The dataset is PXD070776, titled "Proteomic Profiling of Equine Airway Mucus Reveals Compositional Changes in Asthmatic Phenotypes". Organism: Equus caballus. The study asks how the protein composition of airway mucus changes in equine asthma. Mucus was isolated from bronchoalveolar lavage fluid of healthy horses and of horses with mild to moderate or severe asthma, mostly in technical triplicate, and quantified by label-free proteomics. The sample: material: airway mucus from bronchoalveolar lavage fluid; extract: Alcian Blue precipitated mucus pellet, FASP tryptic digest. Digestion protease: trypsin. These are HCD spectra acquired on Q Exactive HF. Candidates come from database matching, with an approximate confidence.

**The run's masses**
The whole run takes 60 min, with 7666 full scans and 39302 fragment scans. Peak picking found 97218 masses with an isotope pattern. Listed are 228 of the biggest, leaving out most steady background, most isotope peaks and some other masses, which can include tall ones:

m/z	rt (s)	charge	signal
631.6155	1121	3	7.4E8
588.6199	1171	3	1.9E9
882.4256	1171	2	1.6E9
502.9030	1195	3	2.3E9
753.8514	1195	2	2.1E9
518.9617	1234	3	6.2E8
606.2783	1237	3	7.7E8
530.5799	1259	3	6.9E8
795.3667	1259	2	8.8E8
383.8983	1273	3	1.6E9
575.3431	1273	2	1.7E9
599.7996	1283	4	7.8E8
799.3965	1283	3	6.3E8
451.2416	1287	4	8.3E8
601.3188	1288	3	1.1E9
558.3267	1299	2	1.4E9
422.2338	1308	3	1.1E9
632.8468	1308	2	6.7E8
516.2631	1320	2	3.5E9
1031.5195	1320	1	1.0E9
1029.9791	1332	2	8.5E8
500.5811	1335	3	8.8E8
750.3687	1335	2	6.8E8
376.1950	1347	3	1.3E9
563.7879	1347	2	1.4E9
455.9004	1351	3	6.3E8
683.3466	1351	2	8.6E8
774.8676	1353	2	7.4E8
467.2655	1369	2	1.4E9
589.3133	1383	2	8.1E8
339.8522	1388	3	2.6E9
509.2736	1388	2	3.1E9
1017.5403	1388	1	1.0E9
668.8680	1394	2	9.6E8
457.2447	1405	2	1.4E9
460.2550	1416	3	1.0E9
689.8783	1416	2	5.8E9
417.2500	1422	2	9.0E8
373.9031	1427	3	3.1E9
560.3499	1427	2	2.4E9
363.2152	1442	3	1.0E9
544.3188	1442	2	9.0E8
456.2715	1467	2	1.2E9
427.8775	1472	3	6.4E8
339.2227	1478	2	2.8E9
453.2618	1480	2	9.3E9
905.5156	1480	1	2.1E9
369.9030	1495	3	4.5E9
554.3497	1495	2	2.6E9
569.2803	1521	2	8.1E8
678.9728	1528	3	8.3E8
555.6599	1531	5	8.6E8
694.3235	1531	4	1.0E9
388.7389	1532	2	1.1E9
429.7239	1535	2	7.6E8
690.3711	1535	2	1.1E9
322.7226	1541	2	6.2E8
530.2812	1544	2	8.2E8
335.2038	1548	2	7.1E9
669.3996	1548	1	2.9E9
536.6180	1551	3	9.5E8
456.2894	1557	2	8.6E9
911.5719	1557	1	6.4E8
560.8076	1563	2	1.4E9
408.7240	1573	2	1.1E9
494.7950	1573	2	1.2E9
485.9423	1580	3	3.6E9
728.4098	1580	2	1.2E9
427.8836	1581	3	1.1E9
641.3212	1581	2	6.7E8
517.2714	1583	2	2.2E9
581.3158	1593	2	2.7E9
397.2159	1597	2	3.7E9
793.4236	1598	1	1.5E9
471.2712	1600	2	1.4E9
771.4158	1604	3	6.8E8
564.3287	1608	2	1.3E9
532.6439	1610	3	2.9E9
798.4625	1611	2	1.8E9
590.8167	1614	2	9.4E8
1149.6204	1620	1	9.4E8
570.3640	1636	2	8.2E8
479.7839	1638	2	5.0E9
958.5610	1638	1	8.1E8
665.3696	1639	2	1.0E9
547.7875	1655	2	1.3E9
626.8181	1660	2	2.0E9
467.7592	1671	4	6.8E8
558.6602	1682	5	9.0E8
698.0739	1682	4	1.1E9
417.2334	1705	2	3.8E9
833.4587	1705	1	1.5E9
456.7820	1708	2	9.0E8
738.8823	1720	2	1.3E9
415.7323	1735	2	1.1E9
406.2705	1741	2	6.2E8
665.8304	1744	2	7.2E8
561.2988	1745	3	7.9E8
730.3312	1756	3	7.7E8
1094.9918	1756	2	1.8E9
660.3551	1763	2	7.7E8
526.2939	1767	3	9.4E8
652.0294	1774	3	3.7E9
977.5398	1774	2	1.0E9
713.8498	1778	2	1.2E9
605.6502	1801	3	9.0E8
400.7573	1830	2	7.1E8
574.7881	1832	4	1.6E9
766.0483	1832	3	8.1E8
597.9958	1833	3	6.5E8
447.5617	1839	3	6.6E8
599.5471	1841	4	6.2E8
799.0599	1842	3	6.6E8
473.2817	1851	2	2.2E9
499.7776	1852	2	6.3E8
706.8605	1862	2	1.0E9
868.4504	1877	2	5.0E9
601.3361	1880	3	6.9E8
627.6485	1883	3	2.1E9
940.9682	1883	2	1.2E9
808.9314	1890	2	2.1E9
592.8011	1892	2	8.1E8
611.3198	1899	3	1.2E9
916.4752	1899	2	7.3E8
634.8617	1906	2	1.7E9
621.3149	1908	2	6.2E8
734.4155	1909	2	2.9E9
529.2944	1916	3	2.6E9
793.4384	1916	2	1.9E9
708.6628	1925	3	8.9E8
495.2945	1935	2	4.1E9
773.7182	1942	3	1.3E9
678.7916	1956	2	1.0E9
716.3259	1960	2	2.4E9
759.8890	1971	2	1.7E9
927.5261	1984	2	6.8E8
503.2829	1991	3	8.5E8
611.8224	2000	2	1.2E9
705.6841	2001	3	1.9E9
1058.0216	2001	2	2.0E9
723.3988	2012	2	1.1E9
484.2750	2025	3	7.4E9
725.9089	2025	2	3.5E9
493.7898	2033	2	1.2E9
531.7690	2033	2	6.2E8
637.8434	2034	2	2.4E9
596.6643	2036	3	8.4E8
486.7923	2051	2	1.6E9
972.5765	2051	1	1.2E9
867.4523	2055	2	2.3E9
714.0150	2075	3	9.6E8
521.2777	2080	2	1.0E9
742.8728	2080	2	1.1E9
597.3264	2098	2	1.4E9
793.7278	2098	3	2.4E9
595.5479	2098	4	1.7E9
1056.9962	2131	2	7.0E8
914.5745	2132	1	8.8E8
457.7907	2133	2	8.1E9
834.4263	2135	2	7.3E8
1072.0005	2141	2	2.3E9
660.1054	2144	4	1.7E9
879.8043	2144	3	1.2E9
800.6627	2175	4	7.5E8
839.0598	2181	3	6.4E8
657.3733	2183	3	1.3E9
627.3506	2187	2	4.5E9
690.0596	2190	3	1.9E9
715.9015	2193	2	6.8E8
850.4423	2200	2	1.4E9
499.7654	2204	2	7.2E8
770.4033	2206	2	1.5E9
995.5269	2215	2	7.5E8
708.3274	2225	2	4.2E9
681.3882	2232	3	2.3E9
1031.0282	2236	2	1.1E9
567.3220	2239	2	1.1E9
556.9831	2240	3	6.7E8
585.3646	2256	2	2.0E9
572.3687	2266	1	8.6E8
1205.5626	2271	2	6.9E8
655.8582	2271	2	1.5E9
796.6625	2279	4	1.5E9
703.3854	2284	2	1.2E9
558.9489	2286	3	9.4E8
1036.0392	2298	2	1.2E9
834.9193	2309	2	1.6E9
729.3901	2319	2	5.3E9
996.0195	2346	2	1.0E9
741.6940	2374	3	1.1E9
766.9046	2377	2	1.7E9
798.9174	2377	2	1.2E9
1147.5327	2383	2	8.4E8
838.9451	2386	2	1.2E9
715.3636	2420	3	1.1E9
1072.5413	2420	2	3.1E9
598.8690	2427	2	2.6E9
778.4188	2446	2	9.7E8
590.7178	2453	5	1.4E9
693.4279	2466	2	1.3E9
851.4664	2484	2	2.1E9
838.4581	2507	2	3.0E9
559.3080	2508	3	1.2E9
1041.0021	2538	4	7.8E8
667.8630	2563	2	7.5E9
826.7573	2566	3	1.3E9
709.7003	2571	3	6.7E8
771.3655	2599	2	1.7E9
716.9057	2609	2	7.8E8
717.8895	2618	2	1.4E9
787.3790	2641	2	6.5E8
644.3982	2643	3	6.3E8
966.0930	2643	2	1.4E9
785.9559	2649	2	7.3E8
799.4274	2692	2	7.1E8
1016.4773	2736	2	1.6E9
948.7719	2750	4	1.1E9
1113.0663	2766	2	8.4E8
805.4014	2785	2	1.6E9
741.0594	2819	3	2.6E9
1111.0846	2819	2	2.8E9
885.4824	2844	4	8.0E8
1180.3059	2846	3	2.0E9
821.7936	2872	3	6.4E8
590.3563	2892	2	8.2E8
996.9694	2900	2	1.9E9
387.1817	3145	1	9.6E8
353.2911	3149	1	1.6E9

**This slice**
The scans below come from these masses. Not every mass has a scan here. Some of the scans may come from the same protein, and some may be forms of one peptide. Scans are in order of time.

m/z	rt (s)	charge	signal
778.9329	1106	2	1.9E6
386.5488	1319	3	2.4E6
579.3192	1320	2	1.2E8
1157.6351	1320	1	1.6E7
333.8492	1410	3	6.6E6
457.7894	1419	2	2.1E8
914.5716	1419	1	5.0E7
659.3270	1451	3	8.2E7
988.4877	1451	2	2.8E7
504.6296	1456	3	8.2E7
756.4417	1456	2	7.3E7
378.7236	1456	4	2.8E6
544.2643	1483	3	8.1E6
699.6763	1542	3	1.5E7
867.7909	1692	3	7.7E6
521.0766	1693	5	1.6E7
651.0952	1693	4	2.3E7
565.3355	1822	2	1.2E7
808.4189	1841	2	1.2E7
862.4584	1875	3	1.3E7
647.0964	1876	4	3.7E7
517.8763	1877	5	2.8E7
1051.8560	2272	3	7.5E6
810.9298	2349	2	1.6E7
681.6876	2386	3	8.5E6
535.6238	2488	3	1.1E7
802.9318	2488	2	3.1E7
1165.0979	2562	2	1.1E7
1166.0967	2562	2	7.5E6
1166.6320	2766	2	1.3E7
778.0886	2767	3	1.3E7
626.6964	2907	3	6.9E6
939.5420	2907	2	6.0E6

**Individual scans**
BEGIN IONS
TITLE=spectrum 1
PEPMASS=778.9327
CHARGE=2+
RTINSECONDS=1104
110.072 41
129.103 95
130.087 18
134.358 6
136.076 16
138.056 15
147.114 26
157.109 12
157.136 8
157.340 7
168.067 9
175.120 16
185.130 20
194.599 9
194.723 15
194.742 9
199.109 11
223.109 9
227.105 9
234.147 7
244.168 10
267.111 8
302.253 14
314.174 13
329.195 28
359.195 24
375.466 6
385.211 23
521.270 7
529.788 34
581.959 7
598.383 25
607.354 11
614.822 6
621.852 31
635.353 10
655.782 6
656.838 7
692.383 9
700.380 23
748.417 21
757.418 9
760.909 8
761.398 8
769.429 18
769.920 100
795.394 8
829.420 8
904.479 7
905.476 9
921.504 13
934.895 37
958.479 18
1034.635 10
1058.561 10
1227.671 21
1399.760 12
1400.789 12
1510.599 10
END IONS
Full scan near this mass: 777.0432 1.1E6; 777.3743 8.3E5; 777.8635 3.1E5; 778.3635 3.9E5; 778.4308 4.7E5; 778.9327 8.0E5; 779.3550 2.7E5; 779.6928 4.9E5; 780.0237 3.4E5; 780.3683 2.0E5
Ions assigned: -
First choice: unknown

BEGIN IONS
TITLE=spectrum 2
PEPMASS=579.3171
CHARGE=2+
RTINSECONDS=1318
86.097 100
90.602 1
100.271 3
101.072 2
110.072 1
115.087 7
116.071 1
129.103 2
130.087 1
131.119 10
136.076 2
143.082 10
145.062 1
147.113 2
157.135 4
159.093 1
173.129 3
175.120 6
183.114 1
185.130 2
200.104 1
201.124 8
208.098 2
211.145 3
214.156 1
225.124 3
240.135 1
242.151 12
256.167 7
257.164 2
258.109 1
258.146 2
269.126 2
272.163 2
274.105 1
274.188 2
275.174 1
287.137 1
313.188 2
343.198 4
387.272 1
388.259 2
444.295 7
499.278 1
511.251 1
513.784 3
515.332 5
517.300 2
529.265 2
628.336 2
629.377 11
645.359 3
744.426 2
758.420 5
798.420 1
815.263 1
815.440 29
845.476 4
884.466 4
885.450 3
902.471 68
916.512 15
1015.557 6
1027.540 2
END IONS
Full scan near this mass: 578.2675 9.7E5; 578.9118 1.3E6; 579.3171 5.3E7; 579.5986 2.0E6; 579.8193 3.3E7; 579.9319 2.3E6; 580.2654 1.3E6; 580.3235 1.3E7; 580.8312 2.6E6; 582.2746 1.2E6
Ions assigned: 175.120 (y1) | 274.188 (y2) | 387.272 (y3) | 444.295 (y4) | 515.332 (y5) | 629.377 (y6) | 758.420 (y7) | 815.440 (y8) | 902.471 (y9) | 1015.557 (y10) | 143.082 (b2) | 256.167 (b3) | 343.198 (b4) | 529.265 (b6) | 257.164 (y2-17) | 798.420 (y8-17) | 884.466 (y9-18) | 885.450 (y9-17) | 499.278 (y10-18^2) | 511.251 (b6-18) | 115.087 (a2) | 145.062 (int(SG)) | 157.135 (int(AI-28)) | 173.129 (int(IS-28)) | 183.114 (int(IS-18)) | 185.130 (int(AI)) | 201.124 (int(IS)) | 240.135 (int(ISG-18)) | 258.146 (int(ISG)) | 272.163 (int(AIS)) | 274.105 (int(SGE)) | 86.097 (Imm-L/I)
First choice: AAISGENAGLVR
Estimated confidence: 0.90
Runners-up: nothing close
Protein: Inter-alpha-trypsin inhibitor heavy chain H1 (ITIH1, A0A9L0S1S1)
Looks chimeric with: LQATVQELQK (2+, m/z 579.33): 147.113 (y1) | 242.151 (b2) | 275.174 (y2) | 313.188 (b3) | 388.259 (y3) | 517.300 (y4) | 645.359 (y5) | 744.426 (y6) | 845.476 (y7) | 916.512 (y8)

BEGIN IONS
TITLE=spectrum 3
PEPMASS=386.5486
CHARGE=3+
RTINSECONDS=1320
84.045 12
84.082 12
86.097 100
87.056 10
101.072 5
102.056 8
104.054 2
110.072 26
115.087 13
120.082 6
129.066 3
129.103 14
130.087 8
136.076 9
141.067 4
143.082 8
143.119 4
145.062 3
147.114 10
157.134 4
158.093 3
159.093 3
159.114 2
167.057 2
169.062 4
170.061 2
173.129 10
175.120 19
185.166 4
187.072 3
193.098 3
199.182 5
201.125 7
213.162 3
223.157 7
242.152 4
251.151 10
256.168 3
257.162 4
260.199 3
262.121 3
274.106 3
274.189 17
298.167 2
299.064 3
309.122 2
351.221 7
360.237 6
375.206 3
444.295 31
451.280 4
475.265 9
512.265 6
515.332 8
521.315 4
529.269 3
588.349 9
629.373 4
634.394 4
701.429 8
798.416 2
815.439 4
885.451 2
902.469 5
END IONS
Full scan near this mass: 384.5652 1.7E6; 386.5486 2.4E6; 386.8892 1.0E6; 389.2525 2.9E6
Same neutral mass as scan 2, at another charge and at about the same time. Recurring here: that scan's b6, y1, y2, y4, y5, y6, y8 and y9.
Ions assigned: 175.120 (y1) | 274.189 (y2) | 444.295 (y4) | 515.332 (y5) | 629.373 (y6) | 815.439 (y8) | 902.469 (y9) | 143.082 (b2) | 256.168 (b3) | 529.269 (b6) | 158.093 (y1-17) | 257.162 (y2-17) | 798.416 (y8-17) | 885.451 (y9-17) | 115.087 (a2) | 101.072 (int(AG-28)) | 129.066 (int(AG)) | 145.062 (int(SG)) | 169.062 (int(GE-18)) | 173.129 (int(IS-28)) | 185.166 (int(LV-28)) | 187.072 (int(GE)) | 201.125 (int(IS)) | 213.162 (int(LV)) | 242.152 (int(AGL)) | 274.106 (int(SGE)) | 84.045 (Imm-E-18) | 86.097 (Imm-L/I) | 87.056 (Imm-N) | 102.056 (Imm-E)
First choice: AAISGENAGLVR
Estimated confidence: 0.99
Runners-up: nothing close
Protein: Inter-alpha-trypsin inhibitor heavy chain H1 (ITIH1, A0A9L0S1S1)

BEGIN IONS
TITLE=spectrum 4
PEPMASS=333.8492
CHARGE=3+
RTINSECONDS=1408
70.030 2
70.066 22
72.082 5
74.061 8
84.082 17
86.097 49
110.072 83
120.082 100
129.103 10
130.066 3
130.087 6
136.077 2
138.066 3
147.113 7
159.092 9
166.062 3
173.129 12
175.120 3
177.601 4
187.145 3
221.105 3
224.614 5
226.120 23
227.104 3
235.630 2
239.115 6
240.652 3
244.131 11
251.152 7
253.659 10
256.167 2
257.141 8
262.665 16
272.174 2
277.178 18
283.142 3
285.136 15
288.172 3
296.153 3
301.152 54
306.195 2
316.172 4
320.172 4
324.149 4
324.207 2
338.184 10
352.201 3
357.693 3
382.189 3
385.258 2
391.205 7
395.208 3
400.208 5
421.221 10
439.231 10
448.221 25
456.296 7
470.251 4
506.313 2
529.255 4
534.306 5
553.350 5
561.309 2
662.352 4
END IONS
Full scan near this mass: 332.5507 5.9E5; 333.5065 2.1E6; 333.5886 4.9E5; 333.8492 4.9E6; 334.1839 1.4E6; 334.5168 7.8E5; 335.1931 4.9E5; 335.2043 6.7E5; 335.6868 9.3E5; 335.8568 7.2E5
Ions assigned: -
First choice: not identified

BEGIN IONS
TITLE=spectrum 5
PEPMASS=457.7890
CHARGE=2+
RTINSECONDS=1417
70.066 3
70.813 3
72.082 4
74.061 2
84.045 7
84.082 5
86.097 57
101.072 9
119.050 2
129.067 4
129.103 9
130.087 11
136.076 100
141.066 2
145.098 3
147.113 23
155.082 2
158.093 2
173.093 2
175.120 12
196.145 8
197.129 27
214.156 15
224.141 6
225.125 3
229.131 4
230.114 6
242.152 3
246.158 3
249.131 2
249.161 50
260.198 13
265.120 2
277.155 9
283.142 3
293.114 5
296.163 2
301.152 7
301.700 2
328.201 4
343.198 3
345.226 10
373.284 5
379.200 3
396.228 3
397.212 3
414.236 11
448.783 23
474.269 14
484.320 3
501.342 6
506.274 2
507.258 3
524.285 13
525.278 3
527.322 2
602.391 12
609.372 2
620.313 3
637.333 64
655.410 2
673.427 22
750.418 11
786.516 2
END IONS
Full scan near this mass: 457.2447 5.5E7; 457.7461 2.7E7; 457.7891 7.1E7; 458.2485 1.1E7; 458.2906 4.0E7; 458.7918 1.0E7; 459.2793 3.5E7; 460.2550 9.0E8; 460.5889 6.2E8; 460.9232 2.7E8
Ions assigned: 147.113 (y1) | 260.198 (y2) | 373.284 (y3) | 501.342 (y4) | 602.391 (y5) | 301.700 (y5^2) | 673.427 (y6) | 786.516 (y7) | 242.152 (b2) | 414.236 (b4) | 129.103 (y1-18) | 130.087 (y1-17) | 484.320 (y4-17) | 655.410 (y6-18) | 224.141 (b2-18) | 225.125 (b2-17) | 296.163 (b3-17) | 396.228 (b4-18) | 397.212 (b4-17) | 524.285 (b5-18) | 101.072 (a1) | 214.156 (a2) | 448.783 (parent-18^2) | 283.142 (int(ATQ-18)) | 301.152 (int(ATQ)) | 343.198 (int(TQI)) | 74.061 (Imm-T) | 84.045 (Imm-Q-17) | 84.082 (Imm-K-17) | 86.097 (Imm-L/I)
First choice: QLATQIIK
Estimated confidence: 0.90
Runners-up: QIATQLLK, 0.05
The I/L forms fit the peaks equally well.
Protein: Inter-alpha-trypsin inhibitor heavy chain H1 (ITIH1, A0A9L0S1S1)

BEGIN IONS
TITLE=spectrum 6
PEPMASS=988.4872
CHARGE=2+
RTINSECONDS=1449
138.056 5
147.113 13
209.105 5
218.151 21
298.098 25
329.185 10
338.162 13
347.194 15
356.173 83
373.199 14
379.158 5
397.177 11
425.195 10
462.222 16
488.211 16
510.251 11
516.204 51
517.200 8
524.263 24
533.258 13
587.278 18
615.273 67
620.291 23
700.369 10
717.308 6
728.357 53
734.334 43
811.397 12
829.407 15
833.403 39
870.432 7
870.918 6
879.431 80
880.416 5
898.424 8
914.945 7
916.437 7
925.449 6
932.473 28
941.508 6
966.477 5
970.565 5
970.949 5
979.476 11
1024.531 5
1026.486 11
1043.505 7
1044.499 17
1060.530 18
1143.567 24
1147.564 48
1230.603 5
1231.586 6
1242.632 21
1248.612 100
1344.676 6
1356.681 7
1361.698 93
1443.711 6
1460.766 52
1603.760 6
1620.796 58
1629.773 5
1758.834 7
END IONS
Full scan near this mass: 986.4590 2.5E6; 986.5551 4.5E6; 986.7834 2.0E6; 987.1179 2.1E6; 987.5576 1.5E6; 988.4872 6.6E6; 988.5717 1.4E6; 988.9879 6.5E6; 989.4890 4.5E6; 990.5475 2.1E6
Ions assigned: 147.113 (y1) | 218.151 (y2) | 347.194 (y3) | 462.222 (y4) | 533.258 (y5) | 620.291 (y6) | 734.334 (y7) | 833.403 (y8) | 932.473 (y9) | 1060.530 (y10) | 1147.564 (y11) | 1248.612 (y12) | 1361.698 (y13) | 1460.766 (y14) | 1620.796 (y15) | 879.431 (y16^2) | 914.945 (y17^2) | 356.173 (b3) | 516.204 (b4) | 615.273 (b5) | 728.357 (b6) | 829.407 (b7) | 916.437 (b8) | 1044.499 (b9) | 1143.567 (b10) | 1242.632 (b11) | 1356.681 (b12) | 1443.711 (b13) | 1629.773 (b15) | 1758.834 (b16) | 329.185 (y3-18) | 717.308 (y7-17) | 1043.505 (y10-17) | 1230.603 (y12-18) | 1231.586 (y12-17) | 1344.676 (y13-17) | 1603.760 (y15-17) | 870.432 (y16-18^2) | 338.162 (b3-18) | 811.397 (b7-18) | 898.424 (b8-18) | 1026.486 (b9-18) | 488.211 (a4) | 587.278 (a5) | 979.476 (parent-18^2) | 209.105 (int(AH)) | 298.098 (int(HC[Carbamidomethyl])) | 510.251 (int(HC[Carbamidomethyl]VI))
First choice: FAHC[Carbamidomethyl]VITSQVVNSADEAK
Estimated confidence: 0.99
Runners-up: nothing close
Protein: Inter-alpha-trypsin inhibitor heavy chain H1 (ITIH1, A0A9L0S1S1)

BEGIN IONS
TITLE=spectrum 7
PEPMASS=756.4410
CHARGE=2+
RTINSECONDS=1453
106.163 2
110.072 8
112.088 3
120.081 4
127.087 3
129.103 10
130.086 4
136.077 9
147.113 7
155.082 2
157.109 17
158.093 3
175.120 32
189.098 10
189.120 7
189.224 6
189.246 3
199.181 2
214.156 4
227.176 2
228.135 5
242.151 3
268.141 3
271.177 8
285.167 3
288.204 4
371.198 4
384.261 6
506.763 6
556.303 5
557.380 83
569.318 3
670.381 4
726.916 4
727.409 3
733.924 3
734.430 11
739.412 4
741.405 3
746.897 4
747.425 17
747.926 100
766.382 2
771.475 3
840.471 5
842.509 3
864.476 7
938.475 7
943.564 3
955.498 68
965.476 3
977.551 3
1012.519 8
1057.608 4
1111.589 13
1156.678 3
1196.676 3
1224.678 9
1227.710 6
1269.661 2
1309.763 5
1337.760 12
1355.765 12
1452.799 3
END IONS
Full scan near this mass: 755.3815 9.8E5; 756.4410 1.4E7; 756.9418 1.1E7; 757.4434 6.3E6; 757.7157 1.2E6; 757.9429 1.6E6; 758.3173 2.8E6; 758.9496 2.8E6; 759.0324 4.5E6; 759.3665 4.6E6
Ions assigned: 175.120 (y1) | 288.204 (y2) | 557.380 (y5) | 771.475 (y7) | 842.509 (y8) | 943.564 (y9) | 1057.608 (y10) | 1156.678 (y11) | 1227.710 (y12) | 1355.765 (y13) | 285.167 (b2) | 569.318 (b5) | 741.405 (b7) | 840.471 (b8) | 955.498 (b9) | 1012.519 (b10) | 506.763 (b10^2) | 1111.589 (b11) | 556.303 (b11^2) | 1224.678 (b12) | 1337.760 (b13) | 157.109 (y1-18) | 158.093 (y1-17) | 271.177 (y2-17) | 384.261 (y3-17) | 268.141 (b2-17) | 938.475 (b9-17) | 1196.676 (a12) | 1309.763 (a13) | 747.425 (parent-18^2) | 747.926 (parent-17^2) | 199.181 (int(II-28)) | 227.176 (int(II)) | 112.088 (Imm-R-17)
First choice: RQAVNTAVDGVIIR
Estimated confidence: 0.99
Runners-up: nothing close
Protein: Inter-alpha-trypsin inhibitor heavy chain H1 (ITIH1, A0A9L0S1S1)

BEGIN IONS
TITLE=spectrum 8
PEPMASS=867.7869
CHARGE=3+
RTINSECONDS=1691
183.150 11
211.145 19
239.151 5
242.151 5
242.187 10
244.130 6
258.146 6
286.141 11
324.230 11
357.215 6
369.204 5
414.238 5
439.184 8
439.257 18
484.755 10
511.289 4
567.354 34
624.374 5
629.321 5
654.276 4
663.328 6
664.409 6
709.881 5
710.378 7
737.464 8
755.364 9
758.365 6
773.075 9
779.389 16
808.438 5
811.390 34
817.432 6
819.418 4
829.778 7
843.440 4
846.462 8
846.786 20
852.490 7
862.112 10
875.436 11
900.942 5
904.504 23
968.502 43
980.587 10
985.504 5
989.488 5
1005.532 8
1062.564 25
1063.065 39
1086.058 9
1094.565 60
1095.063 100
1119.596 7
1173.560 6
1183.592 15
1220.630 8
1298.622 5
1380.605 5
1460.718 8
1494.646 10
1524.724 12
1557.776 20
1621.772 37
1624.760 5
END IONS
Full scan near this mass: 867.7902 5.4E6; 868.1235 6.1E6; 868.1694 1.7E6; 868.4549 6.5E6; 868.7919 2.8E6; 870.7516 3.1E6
Ions assigned: 369.204 (y3) | 629.321 (y5) | 758.365 (y6) | 968.502 (y8) | 484.755 (y8^2) | 1183.592 (y10) | 1298.622 (y11) | 1524.724 (y13) | 1621.772 (y14) | 811.390 (y14^2) | 875.436 (y15^2) | 989.488 (y17^2) | 1094.565 (y19^2) | 286.141 (b3) | 414.238 (b4) | 511.289 (b5) | 624.374 (b6) | 737.464 (b7) | 852.490 (b8) | 980.587 (b9) | 709.881 (b13^2) | 817.432 (b15^2) | 904.504 (y8-64) | 1119.596 (y10-64) | 1460.718 (y13-64) | 1557.776 (y14-64) | 779.389 (y14-64^2) | 843.440 (y15-64^2) | 1062.564 (y19-64^2) | 1086.058 (y19-17^2) | 258.146 (a3) | 862.112 (parent-17^3) | 324.230 (int(PII)) | 357.215 (int(IDK)) | 439.184 (int(PPED)) | 439.257 (int(PIID)) | 567.354 (int(PIIDK)) | 654.276 (int(PPEDSQ)) | 664.409 (int(PIIDKP)) | 710.378 (b13^2 iso1) | 1063.065 (y19-64^2 iso1) | 1095.063 (y19^2 iso1)
First choice: DGLKPIIDKPPEDSQPLEM[Oxidation]LGHR
Estimated confidence: 0.99
Runners-up: nothing close
Protein: Inter-alpha-trypsin inhibitor heavy chain H1 (ITIH1, A0A9L0S1S1)

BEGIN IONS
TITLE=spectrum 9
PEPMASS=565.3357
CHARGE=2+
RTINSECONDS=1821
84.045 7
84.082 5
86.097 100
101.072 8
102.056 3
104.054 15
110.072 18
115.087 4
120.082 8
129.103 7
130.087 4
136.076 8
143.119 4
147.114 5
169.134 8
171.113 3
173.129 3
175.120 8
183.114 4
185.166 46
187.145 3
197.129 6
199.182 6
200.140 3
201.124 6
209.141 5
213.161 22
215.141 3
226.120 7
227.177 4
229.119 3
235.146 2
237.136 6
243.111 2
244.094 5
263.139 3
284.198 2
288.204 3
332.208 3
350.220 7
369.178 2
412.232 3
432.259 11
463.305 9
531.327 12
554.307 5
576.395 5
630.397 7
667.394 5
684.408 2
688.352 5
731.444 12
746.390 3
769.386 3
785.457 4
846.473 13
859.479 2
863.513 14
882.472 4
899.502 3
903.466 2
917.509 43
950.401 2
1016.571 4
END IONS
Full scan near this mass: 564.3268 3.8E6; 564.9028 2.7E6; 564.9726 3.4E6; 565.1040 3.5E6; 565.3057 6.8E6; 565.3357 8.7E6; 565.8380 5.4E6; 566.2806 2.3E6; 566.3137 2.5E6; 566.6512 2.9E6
Ions assigned: 175.120 (y1) | 432.259 (y4) | 531.327 (y5) | 630.397 (y6) | 731.444 (y7) | 846.473 (y8) | 917.509 (y9) | 1016.571 (y10) | 213.161 (b2) | 284.198 (b3) | 899.502 (y9-18) | 185.166 (a2) | 143.119 (int(VA-28)) | 171.113 (int(VA)) | 173.129 (int(TV-28)) | 183.114 (int(TV-18)) | 201.124 (int(TV)) | 86.097 (Imm-L/I)
First choice: LVADTVVSLGR
Estimated confidence: 0.99
Runners-up: nothing close
Protein: Pentraxin-related protein PTX3 (PTX3, A0A3Q2LN10)

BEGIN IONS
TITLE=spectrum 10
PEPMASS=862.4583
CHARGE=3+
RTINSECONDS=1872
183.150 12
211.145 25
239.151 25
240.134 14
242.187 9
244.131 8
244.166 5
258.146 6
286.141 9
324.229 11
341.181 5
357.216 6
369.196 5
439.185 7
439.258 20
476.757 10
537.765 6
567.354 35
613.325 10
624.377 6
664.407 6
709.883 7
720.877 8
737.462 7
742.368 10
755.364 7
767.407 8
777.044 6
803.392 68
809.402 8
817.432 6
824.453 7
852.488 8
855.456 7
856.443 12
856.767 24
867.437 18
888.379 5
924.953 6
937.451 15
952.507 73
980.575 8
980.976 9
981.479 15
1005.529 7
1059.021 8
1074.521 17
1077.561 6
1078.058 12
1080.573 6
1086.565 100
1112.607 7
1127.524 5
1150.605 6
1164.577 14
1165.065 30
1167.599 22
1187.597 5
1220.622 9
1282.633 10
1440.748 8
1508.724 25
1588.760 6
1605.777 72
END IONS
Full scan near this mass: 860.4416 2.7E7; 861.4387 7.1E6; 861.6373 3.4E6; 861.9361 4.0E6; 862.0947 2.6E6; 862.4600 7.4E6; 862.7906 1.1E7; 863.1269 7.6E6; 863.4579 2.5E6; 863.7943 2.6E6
Compared with scan 8, this peptide measures about 15.99 Da lighter. Recurring here: scan 8's b3, b6, b7, b8, b9, b13^2, b15^2 and y3. Shifted by that mass, divided by the ion's charge: scan 8's y5 to 613.325, y6 to 742.368, y8 to 952.507, y8^2 to 476.757, y10 to 1167.599.
Ions assigned: 369.196 (y3) | 613.325 (y5) | 742.368 (y6) | 855.456 (y7) | 952.507 (y8) | 476.757 (y8^2) | 1080.573 (y9) | 1167.599 (y10) | 1282.633 (y11) | 1508.724 (y13) | 1605.777 (y14) | 803.392 (y14^2) | 867.437 (y15^2) | 924.953 (y16^2) | 1086.565 (y19^2) | 1150.605 (y20^2) | 767.407 (y20^3) | 286.141 (b3) | 624.377 (b6) | 737.462 (b7) | 852.488 (b8) | 980.575 (b9) | 709.883 (b13^2) | 817.432 (b15^2) | 1588.760 (y14-17) | 1077.561 (y19-18^2) | 1078.058 (y19-17^2) | 258.146 (a3) | 856.443 (parent-18^3) | 183.150 (int(PI-28)) | 211.145 (int(PI)) | 242.187 (int(LK)) | 244.131 (int(DK)) | 324.229 (int(PII)) | 341.181 (int(DKP)) | 357.216 (int(IDK)) | 439.185 (int(PPED)) | 439.258 (int(PIID)) | 567.354 (int(PIIDK)) | 664.407 (int(PIIDKP))
First choice: DGLKPIIDKPPEDSQPLEMLGHR
Estimated confidence: 0.99
Runners-up: nothing close
Protein: Inter-alpha-trypsin inhibitor heavy chain H1 (ITIH1, A0A9L0S1S1)

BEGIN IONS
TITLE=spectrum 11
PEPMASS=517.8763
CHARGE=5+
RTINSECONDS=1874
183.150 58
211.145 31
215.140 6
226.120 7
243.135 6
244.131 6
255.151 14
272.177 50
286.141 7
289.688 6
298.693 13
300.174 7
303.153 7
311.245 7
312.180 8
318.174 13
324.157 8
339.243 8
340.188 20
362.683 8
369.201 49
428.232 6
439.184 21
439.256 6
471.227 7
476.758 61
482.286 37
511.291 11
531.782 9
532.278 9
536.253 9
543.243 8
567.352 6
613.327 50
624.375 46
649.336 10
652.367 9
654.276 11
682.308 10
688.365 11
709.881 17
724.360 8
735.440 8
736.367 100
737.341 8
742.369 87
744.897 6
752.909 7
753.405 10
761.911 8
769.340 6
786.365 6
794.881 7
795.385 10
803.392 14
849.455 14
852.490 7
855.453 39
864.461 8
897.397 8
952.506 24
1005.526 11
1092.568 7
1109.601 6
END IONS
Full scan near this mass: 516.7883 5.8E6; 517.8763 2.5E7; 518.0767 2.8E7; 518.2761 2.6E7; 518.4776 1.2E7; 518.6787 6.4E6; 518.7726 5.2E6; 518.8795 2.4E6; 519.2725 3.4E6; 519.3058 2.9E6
The same neutral mass as scan 10, in a different charge state and at about the same time. The peaks in common include scan 10's b13^2, y3, y5, y6, y7, y8, y8^2 and y14^2.
Ions assigned: 312.180 (y2) | 369.201 (y3) | 482.286 (y4) | 613.327 (y5) | 742.369 (y6) | 855.453 (y7) | 428.232 (y7^2) | 952.506 (y8) | 476.758 (y8^2) | 318.174 (y8^3) | 471.227 (y12^3) | 803.392 (y14^2) | 286.141 (b3) | 511.291 (b5) | 624.375 (b6) | 852.490 (b8) | 652.367 (b12^2) | 709.881 (b13^2) | 753.405 (b14^2) | 724.360 (y6-18) | 362.683 (y6-18^2) | 531.782 (y9-18^2) | 532.278 (y9-17^2) | 794.881 (y14-17^2) | 183.150 (int(PI-28)) | 211.145 (int(PI)) | 215.140 (int(LE-28)) | 226.120 (int(QP)) | 243.135 (int(LE)) | 244.131 (int(DK)) | 324.157 (int(PPE)) | 339.243 (int(LKP)) | 340.188 (int(PLE)) | 439.184 (int(PPED)) | 439.256 (int(PIID)) | 567.352 (int(PIIDK)) | 654.276 (int(PPEDSQ)) | 795.385 (y14-17^2 iso1)
First choice: DGLKPIIDKPPEDSQPLEMLGHR
Estimated confidence: 0.99
Runners-up: nothing close
Protein: Inter-alpha-trypsin inhibitor heavy chain H1 (ITIH1, A0A9L0S1S1)

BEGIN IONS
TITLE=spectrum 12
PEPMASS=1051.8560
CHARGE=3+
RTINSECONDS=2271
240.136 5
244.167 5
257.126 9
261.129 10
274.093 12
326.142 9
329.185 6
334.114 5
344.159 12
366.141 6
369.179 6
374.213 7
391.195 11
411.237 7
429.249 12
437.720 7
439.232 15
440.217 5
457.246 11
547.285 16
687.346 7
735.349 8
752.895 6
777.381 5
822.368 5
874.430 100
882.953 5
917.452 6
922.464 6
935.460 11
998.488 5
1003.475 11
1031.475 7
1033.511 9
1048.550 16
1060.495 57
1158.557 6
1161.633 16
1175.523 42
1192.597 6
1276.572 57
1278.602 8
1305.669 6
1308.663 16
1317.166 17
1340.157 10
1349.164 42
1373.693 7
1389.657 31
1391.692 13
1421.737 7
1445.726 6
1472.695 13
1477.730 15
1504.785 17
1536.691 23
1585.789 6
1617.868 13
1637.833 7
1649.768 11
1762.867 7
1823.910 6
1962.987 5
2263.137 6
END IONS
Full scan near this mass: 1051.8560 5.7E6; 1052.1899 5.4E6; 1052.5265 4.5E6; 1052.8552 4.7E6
Ions assigned: 391.195 (y3) | 547.285 (y5) | 777.381 (y7) | 874.430 (y8) | 437.720 (y8^2) | 1003.475 (y9) | 1060.495 (y10) | 1175.523 (y11) | 1276.572 (y12) | 1389.657 (y13) | 1536.691 (y14) | 1649.768 (y15) | 1762.867 (y16) | 1962.987 (y18) | 1349.164 (y25^2) | 1477.730 (y28^2) | 257.126 (b3) | 344.159 (b4) | 457.246 (b5) | 1278.602 (b13) | 1391.692 (b14) | 1504.785 (b15) | 752.895 (b15^2) | 1617.868 (b16) | 882.953 (b17^2) | 1472.695 (y14-64) | 1585.789 (y15-64) | 1317.166 (y25-64^2) | 1340.157 (y25-18^2) | 1445.726 (y28-64^2) | 439.232 (b5-18) | 440.217 (b5-17) | 1373.693 (b14-18) | 687.346 (b14-18^2) | 429.249 (a5) | 261.129 (int(IM[Oxidation])) | 374.213 (int(LIM[Oxidation]))
First choice: AQGSLPEVSNHASILIM[Oxidation]LTDGEPTEGVTDR
Estimated confidence: 0.99
Runners-up: nothing close
Protein: Inter-alpha-trypsin inhibitor heavy chain H1 (ITIH1, A0A9L0S1S1)

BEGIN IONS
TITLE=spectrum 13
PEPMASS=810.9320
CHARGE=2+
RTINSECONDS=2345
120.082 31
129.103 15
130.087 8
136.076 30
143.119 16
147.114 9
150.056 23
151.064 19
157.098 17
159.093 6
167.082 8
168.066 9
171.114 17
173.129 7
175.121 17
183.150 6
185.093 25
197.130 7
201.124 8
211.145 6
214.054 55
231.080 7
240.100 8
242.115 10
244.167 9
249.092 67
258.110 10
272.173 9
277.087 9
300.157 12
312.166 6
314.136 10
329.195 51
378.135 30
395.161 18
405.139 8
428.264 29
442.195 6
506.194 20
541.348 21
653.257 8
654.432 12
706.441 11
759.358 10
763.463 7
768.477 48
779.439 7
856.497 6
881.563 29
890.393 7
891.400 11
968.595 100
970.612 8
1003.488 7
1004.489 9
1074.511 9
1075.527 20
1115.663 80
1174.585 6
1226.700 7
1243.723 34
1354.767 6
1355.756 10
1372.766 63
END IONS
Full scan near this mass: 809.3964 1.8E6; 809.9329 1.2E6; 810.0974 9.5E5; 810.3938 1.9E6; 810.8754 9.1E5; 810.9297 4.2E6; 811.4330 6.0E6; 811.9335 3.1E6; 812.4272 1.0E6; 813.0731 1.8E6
Ions assigned: 175.121 (y1) | 272.173 (y2) | 329.195 (y3) | 428.264 (y4) | 541.348 (y5) | 654.432 (y6) | 768.477 (y7) | 881.563 (y8) | 968.595 (y9) | 1115.663 (y10) | 1243.723 (y11) | 1372.766 (y12) | 249.092 (b2) | 378.135 (b3) | 506.194 (b4) | 653.257 (b5) | 312.166 (y3-17) | 1226.700 (y11-17) | 1354.767 (y12-18) | 185.093 (b2-64) | 231.080 (b2-18) | 314.136 (b3-64) | 442.195 (b4-64) | 129.103 (int(VG-28)) | 157.098 (int(VG)) | 173.129 (int(SI-28)) | 201.124 (int(SI)) | 240.100 (int(EQ-18)) | 258.110 (int(EQ)) | 277.087 (int(M[Oxidation]E)) | 120.082 (Imm-F)
First choice: TM[Oxidation]EQFSINLIVGPR
Estimated confidence: 0.99
Runners-up: nothing close
Protein: Inter-alpha-trypsin inhibitor heavy chain H1 (ITIH1, A0A9L0S1S1)

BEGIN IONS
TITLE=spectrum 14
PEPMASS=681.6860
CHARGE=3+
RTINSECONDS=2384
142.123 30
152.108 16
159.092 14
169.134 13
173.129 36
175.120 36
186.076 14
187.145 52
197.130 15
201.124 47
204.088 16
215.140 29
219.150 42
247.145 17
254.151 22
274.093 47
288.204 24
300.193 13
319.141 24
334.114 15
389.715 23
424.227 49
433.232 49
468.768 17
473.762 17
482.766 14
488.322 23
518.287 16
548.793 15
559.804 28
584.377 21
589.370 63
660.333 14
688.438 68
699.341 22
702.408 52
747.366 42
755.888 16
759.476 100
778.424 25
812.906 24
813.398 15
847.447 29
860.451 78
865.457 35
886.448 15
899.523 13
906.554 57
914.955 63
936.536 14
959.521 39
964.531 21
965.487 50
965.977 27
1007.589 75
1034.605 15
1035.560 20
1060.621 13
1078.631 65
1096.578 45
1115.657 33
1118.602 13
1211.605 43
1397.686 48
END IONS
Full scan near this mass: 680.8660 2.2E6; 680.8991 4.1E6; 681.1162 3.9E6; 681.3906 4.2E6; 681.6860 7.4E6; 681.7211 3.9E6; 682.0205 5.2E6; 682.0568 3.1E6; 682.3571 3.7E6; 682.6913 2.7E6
Ions assigned: 175.120 (y1) | 288.204 (y2) | 660.333 (y5) | 747.366 (y6) | 860.451 (y7) | 959.521 (y8) | 1096.578 (y9) | 548.793 (y9^2) | 1211.605 (y10) | 1397.686 (y11) | 699.341 (y11^2) | 755.888 (y12^2) | 812.906 (y13^2) | 886.448 (y14^2) | 914.955 (y15^2) | 965.487 (y16^2) | 215.140 (b2) | 197.130 (b2-18) | 254.151 (b3-18) | 187.145 (a2) | 300.193 (int(VLS)) | 319.141 (int(GFN)) | 159.092 (Imm-W)
First choice: LTGFNIWDHVLSNEEIR
Estimated confidence: 0.99
Runners-up: nothing close
Protein: Pentraxin-related protein PTX3 (PTX3, A0A3Q2LN10)
Looks chimeric with: YLVFKPLREPGQSVPTFAVTSLLR (4+, m/z 680.39): 488.322 (y4) | 589.370 (y5) | 688.438 (y6) | 759.476 (y7) | 1007.589 (y9)

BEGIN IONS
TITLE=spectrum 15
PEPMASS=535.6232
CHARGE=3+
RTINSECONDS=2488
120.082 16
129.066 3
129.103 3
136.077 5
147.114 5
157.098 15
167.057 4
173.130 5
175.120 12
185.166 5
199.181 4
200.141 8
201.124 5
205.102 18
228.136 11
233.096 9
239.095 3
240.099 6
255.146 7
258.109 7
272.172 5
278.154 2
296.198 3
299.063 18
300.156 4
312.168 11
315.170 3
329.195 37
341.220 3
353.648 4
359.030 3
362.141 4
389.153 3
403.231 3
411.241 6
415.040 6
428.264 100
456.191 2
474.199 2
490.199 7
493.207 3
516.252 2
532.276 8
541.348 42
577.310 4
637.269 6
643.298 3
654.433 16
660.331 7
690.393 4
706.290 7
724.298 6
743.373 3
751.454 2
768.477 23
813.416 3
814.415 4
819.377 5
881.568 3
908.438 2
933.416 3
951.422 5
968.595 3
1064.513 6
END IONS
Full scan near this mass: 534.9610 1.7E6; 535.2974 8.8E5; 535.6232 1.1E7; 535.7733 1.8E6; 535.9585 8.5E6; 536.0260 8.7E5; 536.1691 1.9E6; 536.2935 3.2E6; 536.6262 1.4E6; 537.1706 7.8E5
Against scan 13, this peptide measures about 16.00 Da lighter. The peaks in common include that scan's y2, y3, y4, y5, y6, y7, y8 and y9. Shifted by that mass: that scan's b2 to 233.096, b3 to 362.141, b4 to 490.199, b5 to 637.269.
Ions assigned: 175.120 (y1) | 272.172 (y2) | 329.195 (y3) | 428.264 (y4) | 541.348 (y5) | 654.433 (y6) | 768.477 (y7) | 881.568 (y8) | 968.595 (y9) | 233.096 (b2) | 362.141 (b3) | 490.199 (b4) | 637.269 (b5) | 724.298 (b6) | 951.422 (b8) | 1064.513 (b9) | 255.146 (y2-17) | 312.168 (y3-17) | 411.241 (y4-17) | 751.454 (y7-17) | 706.290 (b6-18) | 819.377 (b7-18) | 933.416 (b8-18) | 205.102 (a2) | 129.103 (int(VG-28)) | 157.098 (int(VG)) | 173.130 (int(SI-28)) | 200.141 (int(IN-28)) | 201.124 (int(SI)) | 228.136 (int(IN)) | 240.099 (int(EQ-18)) | 258.109 (int(EQ)) | 315.170 (int(SIN)) | 341.220 (int(INL)) | 389.153 (int(MEQ)) | 120.082 (Imm-F)
First choice: TMEQFSINLIVGPR
Estimated confidence: 0.99
Runners-up: nothing close
Protein: Inter-alpha-trypsin inhibitor heavy chain H1 (ITIH1, A0A9L0S1S1)

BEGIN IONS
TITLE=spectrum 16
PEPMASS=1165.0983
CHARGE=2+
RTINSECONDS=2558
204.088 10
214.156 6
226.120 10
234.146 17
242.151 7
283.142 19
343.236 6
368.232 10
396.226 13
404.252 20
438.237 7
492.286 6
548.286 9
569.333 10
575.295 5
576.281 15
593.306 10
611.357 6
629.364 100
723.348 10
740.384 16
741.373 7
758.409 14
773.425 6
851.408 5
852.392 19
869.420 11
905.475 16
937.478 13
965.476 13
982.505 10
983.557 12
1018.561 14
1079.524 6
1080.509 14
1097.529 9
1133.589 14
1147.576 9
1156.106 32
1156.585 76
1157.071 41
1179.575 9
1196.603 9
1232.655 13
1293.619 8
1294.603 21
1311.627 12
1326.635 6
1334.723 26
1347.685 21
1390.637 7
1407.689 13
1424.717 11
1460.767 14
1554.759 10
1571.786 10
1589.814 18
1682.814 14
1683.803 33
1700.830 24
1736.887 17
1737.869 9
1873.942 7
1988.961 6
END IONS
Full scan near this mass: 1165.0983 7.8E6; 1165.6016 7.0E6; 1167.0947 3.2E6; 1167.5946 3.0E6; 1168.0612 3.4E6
Ions assigned: 234.146 (y2) | 404.252 (y4) | 629.364 (y6) | 758.409 (y7) | 905.475 (y8) | 1018.561 (y9) | 1133.589 (y10) | 1232.655 (y11) | 1347.685 (y12) | 1460.767 (y13) | 1589.814 (y14) | 1736.887 (y15) | 1873.942 (y16) | 937.478 (y16^2) | 1988.961 (y17) | 242.151 (b2) | 593.306 (b5) | 740.384 (b6) | 869.420 (b7) | 982.505 (b8) | 1097.529 (b9) | 1196.603 (b10) | 1311.627 (b11) | 1424.717 (b12) | 1571.786 (b13) | 1700.830 (b14) | 611.357 (y6-18) | 741.373 (y7-17) | 438.237 (b4-18) | 575.295 (b5-18) | 576.281 (b5-17) | 723.348 (b6-17) | 851.408 (b7-18) | 852.392 (b7-17) | 965.476 (b8-17) | 1079.524 (b9-18) | 1080.509 (b9-17) | 1179.575 (b10-17) | 1293.619 (b11-18) | 1294.603 (b11-17) | 1407.689 (b12-17) | 1554.759 (b13-17) | 1682.814 (b14-18) | 1683.803 (b14-17) | 214.156 (a2) | 1156.585 (parent-17^2) | 226.120 (int(PQ)) | 283.142 (int(PQG)) | 396.226 (int(PQGI))
First choice: QLVDHFEIDVDIFEPQGISK
Estimated confidence: 0.99
Runners-up: nothing close
Protein: Inter-alpha-trypsin inhibitor heavy chain H1 (ITIH1, A0A9L0S1S1)

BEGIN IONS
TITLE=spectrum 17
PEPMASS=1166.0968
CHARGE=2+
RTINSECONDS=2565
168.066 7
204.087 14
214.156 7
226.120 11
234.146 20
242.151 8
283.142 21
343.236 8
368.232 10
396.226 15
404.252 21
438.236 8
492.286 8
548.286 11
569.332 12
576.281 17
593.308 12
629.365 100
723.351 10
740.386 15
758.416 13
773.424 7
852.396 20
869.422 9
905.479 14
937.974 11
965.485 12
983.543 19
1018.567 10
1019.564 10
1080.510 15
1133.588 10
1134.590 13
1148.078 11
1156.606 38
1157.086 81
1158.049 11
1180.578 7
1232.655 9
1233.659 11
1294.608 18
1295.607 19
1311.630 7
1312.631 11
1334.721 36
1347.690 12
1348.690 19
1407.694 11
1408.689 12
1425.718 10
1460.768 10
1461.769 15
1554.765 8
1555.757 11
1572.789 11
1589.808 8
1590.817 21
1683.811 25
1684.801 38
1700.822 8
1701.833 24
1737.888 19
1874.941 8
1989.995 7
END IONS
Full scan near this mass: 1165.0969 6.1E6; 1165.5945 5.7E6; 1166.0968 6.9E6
Ions assigned: 234.146 (y2) | 404.252 (y4) | 629.365 (y6) | 758.416 (y7) | 905.479 (y8) | 1018.567 (y9) | 1133.588 (y10) | 1232.655 (y11) | 1347.690 (y12) | 1460.768 (y13) | 1589.808 (y14) | 242.151 (b2) | 593.308 (b5) | 869.422 (b7) | 1311.630 (b11) | 1700.822 (b14) | 1572.789 (y14-17) | 438.236 (b4-18) | 576.281 (b5-17) | 723.351 (b6-17) | 852.396 (b7-17) | 965.485 (b8-17) | 1080.510 (b9-17) | 1294.608 (b11-17) | 1407.694 (b12-17) | 1554.765 (b13-17) | 1683.811 (b14-17) | 214.156 (a2) | 226.120 (int(PQ)) | 283.142 (int(PQG)) | 396.226 (int(PQGI)) | 1019.564 (y9 iso1) | 1134.590 (y10 iso1) | 1233.659 (y11 iso1) | 1295.607 (b11-17 iso1) | 1312.631 (b11 iso1) | 1348.690 (y12 iso1) | 1408.689 (b12-17 iso1) | 1461.769 (y13 iso1) | 1555.757 (b13-17 iso1) | 1590.817 (y14 iso1) | 1684.801 (b14-17 iso1) | 1701.833 (b14 iso1)
First choice: QLVDHFEIDVDIFEPQGISK via the M+2 peak
Estimated confidence: 0.99
Runners-up: nothing close
Protein: Inter-alpha-trypsin inhibitor heavy chain H1 (ITIH1, A0A9L0S1S1)

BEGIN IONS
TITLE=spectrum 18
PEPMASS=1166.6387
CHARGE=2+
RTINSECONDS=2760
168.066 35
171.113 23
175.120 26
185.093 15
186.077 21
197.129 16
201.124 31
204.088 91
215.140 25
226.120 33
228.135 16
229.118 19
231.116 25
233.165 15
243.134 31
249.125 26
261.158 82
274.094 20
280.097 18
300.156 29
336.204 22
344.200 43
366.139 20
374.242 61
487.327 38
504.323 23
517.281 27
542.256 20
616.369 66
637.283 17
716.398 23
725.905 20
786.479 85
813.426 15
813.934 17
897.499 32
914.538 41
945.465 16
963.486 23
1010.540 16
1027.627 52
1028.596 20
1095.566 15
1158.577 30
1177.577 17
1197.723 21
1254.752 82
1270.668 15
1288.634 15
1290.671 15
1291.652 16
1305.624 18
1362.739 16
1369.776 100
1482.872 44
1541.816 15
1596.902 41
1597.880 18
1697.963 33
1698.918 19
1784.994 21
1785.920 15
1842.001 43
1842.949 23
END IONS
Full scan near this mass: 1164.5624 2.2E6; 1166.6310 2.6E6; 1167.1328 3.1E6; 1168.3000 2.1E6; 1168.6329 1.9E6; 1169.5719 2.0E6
Ions assigned: 261.158 (y2) | 374.242 (y3) | 487.327 (y4) | 616.369 (y5) | 786.479 (y7) | 914.538 (y8) | 1027.627 (y9) | 1197.723 (y11) | 1254.752 (y12) | 1369.776 (y13) | 1482.872 (y14) | 1596.902 (y15) | 1697.963 (y16) | 1784.994 (y17) | 1842.001 (y18) | 249.125 (b2) | 963.486 (b9) | 1305.624 (b13) | 897.499 (y8-17) | 231.116 (b2-18) | 344.200 (b3-18) | 945.465 (b9-18) | 1288.634 (b13-17) | 171.113 (int(GL)) | 197.129 (int(TL-18)) | 201.124 (int(LN[Deamidated]-28)) | 215.140 (int(TL)) | 228.135 (int(NL)) | 229.118 (int(LN[Deamidated])) | 243.134 (int(LE)) | 300.156 (int(LEG))
First choice: FTLEGSTNLN[Deamidated]GGLLQGIEILNK
Estimated confidence: 0.90
Runners-up: nothing close
Protein: Inter-alpha-trypsin inhibitor heavy chain H1 (ITIH1, A0A9L0S1S1)

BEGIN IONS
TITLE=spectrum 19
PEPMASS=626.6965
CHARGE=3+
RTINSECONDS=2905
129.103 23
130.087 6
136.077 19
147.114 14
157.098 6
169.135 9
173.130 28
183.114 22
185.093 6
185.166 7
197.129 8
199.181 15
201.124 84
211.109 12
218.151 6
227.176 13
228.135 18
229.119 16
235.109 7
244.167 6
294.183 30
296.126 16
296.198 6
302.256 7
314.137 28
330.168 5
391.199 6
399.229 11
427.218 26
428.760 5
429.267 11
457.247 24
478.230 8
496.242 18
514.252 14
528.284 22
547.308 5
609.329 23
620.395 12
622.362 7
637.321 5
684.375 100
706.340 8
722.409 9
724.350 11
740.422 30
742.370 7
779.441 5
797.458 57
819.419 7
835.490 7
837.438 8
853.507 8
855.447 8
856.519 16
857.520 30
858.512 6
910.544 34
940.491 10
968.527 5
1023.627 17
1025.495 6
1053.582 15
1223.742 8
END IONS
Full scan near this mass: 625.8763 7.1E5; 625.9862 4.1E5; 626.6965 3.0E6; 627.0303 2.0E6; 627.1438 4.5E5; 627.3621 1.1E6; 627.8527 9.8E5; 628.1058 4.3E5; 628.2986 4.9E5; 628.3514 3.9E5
Ions assigned: 147.114 (y1) | 294.183 (y2) | 457.247 (y3) | 528.284 (y4) | 684.375 (y6) | 797.458 (y7) | 399.229 (y7^2) | 910.544 (y8) | 1023.627 (y9) | 1223.742 (y11) | 229.119 (b2) | 742.370 (b7) | 855.447 (b8) | 968.527 (b9) | 129.103 (y1-18) | 130.087 (y1-17) | 211.109 (b2-18) | 637.321 (b6-18) | 724.350 (b7-18) | 837.438 (b8-18) | 201.124 (a2) | 157.098 (int(GV)) | 169.135 (int(VP-28)) | 185.093 (int(PS)) | 197.129 (int(VP)) | 199.181 (int(IL-28)) | 227.176 (int(IL)) | 228.135 (int(GVA)) | 235.109 (int(AY)) | 296.126 (int(PSE-18)) | 314.137 (int(PSE)) | 330.168 (int(SEI)) | 391.199 (int(GVAY)) | 427.218 (int(PSEI)) | 514.252 (int(PSEIS)) | 136.077 (Imm-Y)
First choice: EVPSEISILLLGVAYFK
Estimated confidence: 0.99
Runners-up: nothing close
Protein: Serpin family F member 1 (SERPINF1, A0A9L0TIY3)

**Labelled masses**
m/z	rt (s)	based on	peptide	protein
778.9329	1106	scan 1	unknown	-
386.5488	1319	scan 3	AAISGENAGLVR	ITIH1
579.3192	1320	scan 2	AAISGENAGLVR	ITIH1
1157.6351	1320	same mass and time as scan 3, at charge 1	AAISGENAGLVR	ITIH1
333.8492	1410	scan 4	unknown	-
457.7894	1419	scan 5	QLATQIIK	ITIH1
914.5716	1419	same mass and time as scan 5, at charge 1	QLATQIIK	ITIH1
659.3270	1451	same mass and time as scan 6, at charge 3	FAHC[Carbamidomethyl]VITSQVVNSADEAK	ITIH1
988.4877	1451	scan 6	FAHC[Carbamidomethyl]VITSQVVNSADEAK	ITIH1
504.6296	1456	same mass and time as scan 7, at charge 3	RQAVNTAVDGVIIR	ITIH1
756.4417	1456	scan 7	RQAVNTAVDGVIIR	ITIH1
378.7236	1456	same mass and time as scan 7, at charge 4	RQAVNTAVDGVIIR	ITIH1
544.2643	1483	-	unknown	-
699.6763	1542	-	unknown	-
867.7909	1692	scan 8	DGLKPIIDKPPEDSQPLEM[Oxidation]LGHR	ITIH1
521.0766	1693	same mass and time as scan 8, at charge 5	DGLKPIIDKPPEDSQPLEM[Oxidation]LGHR	ITIH1
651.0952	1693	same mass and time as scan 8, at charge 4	DGLKPIIDKPPEDSQPLEM[Oxidation]LGHR	ITIH1
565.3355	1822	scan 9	LVADTVVSLGR	PTX3
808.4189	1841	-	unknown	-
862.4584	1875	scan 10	DGLKPIIDKPPEDSQPLEMLGHR	ITIH1
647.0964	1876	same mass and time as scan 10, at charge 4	DGLKPIIDKPPEDSQPLEMLGHR	ITIH1
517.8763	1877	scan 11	DGLKPIIDKPPEDSQPLEMLGHR	ITIH1
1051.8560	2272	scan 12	AQGSLPEVSNHASILIM[Oxidation]LTDGEPTEGVTDR	ITIH1
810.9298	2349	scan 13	TM[Oxidation]EQFSINLIVGPR	ITIH1
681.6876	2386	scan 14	LTGFNIWDHVLSNEEIR	PTX3
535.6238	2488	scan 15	TMEQFSINLIVGPR	ITIH1
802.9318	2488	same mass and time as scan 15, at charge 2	TMEQFSINLIVGPR	ITIH1
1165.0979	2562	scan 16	QLVDHFEIDVDIFEPQGISK	ITIH1
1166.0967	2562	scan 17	QLVDHFEIDVDIFEPQGISK via the M+2 peak	ITIH1
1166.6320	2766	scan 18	FTLEGSTNLN[Deamidated]GGLLQGIEILNK	ITIH1
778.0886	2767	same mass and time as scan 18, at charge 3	FTLEGSTNLN[Deamidated]GGLLQGIEILNK	ITIH1
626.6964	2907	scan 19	EVPSEISILLLGVAYFK	SERPINF1
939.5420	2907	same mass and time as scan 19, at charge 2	EVPSEISILLLGVAYFK	SERPINF1

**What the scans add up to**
- Scans 2, 3, 5, 6, 7, 8, 10, 11, 12, 13, 15, 16, 17 and 18: 9 peptides of Inter-alpha-trypsin inhibitor heavy chain H1 (ITIH1, A0A9L0S1S1). These scans cover residues 40-53, 65-82, 125-136, 141-154, 184-203, 214-221, 361-412 and 617-639 of its 908 residues.
- Scans 9 and 14: 2 peptides of Pentraxin-related protein PTX3 (PTX3, A0A3Q2LN10). These scans cover residues 266-276 and 343-359 of its 391 residues.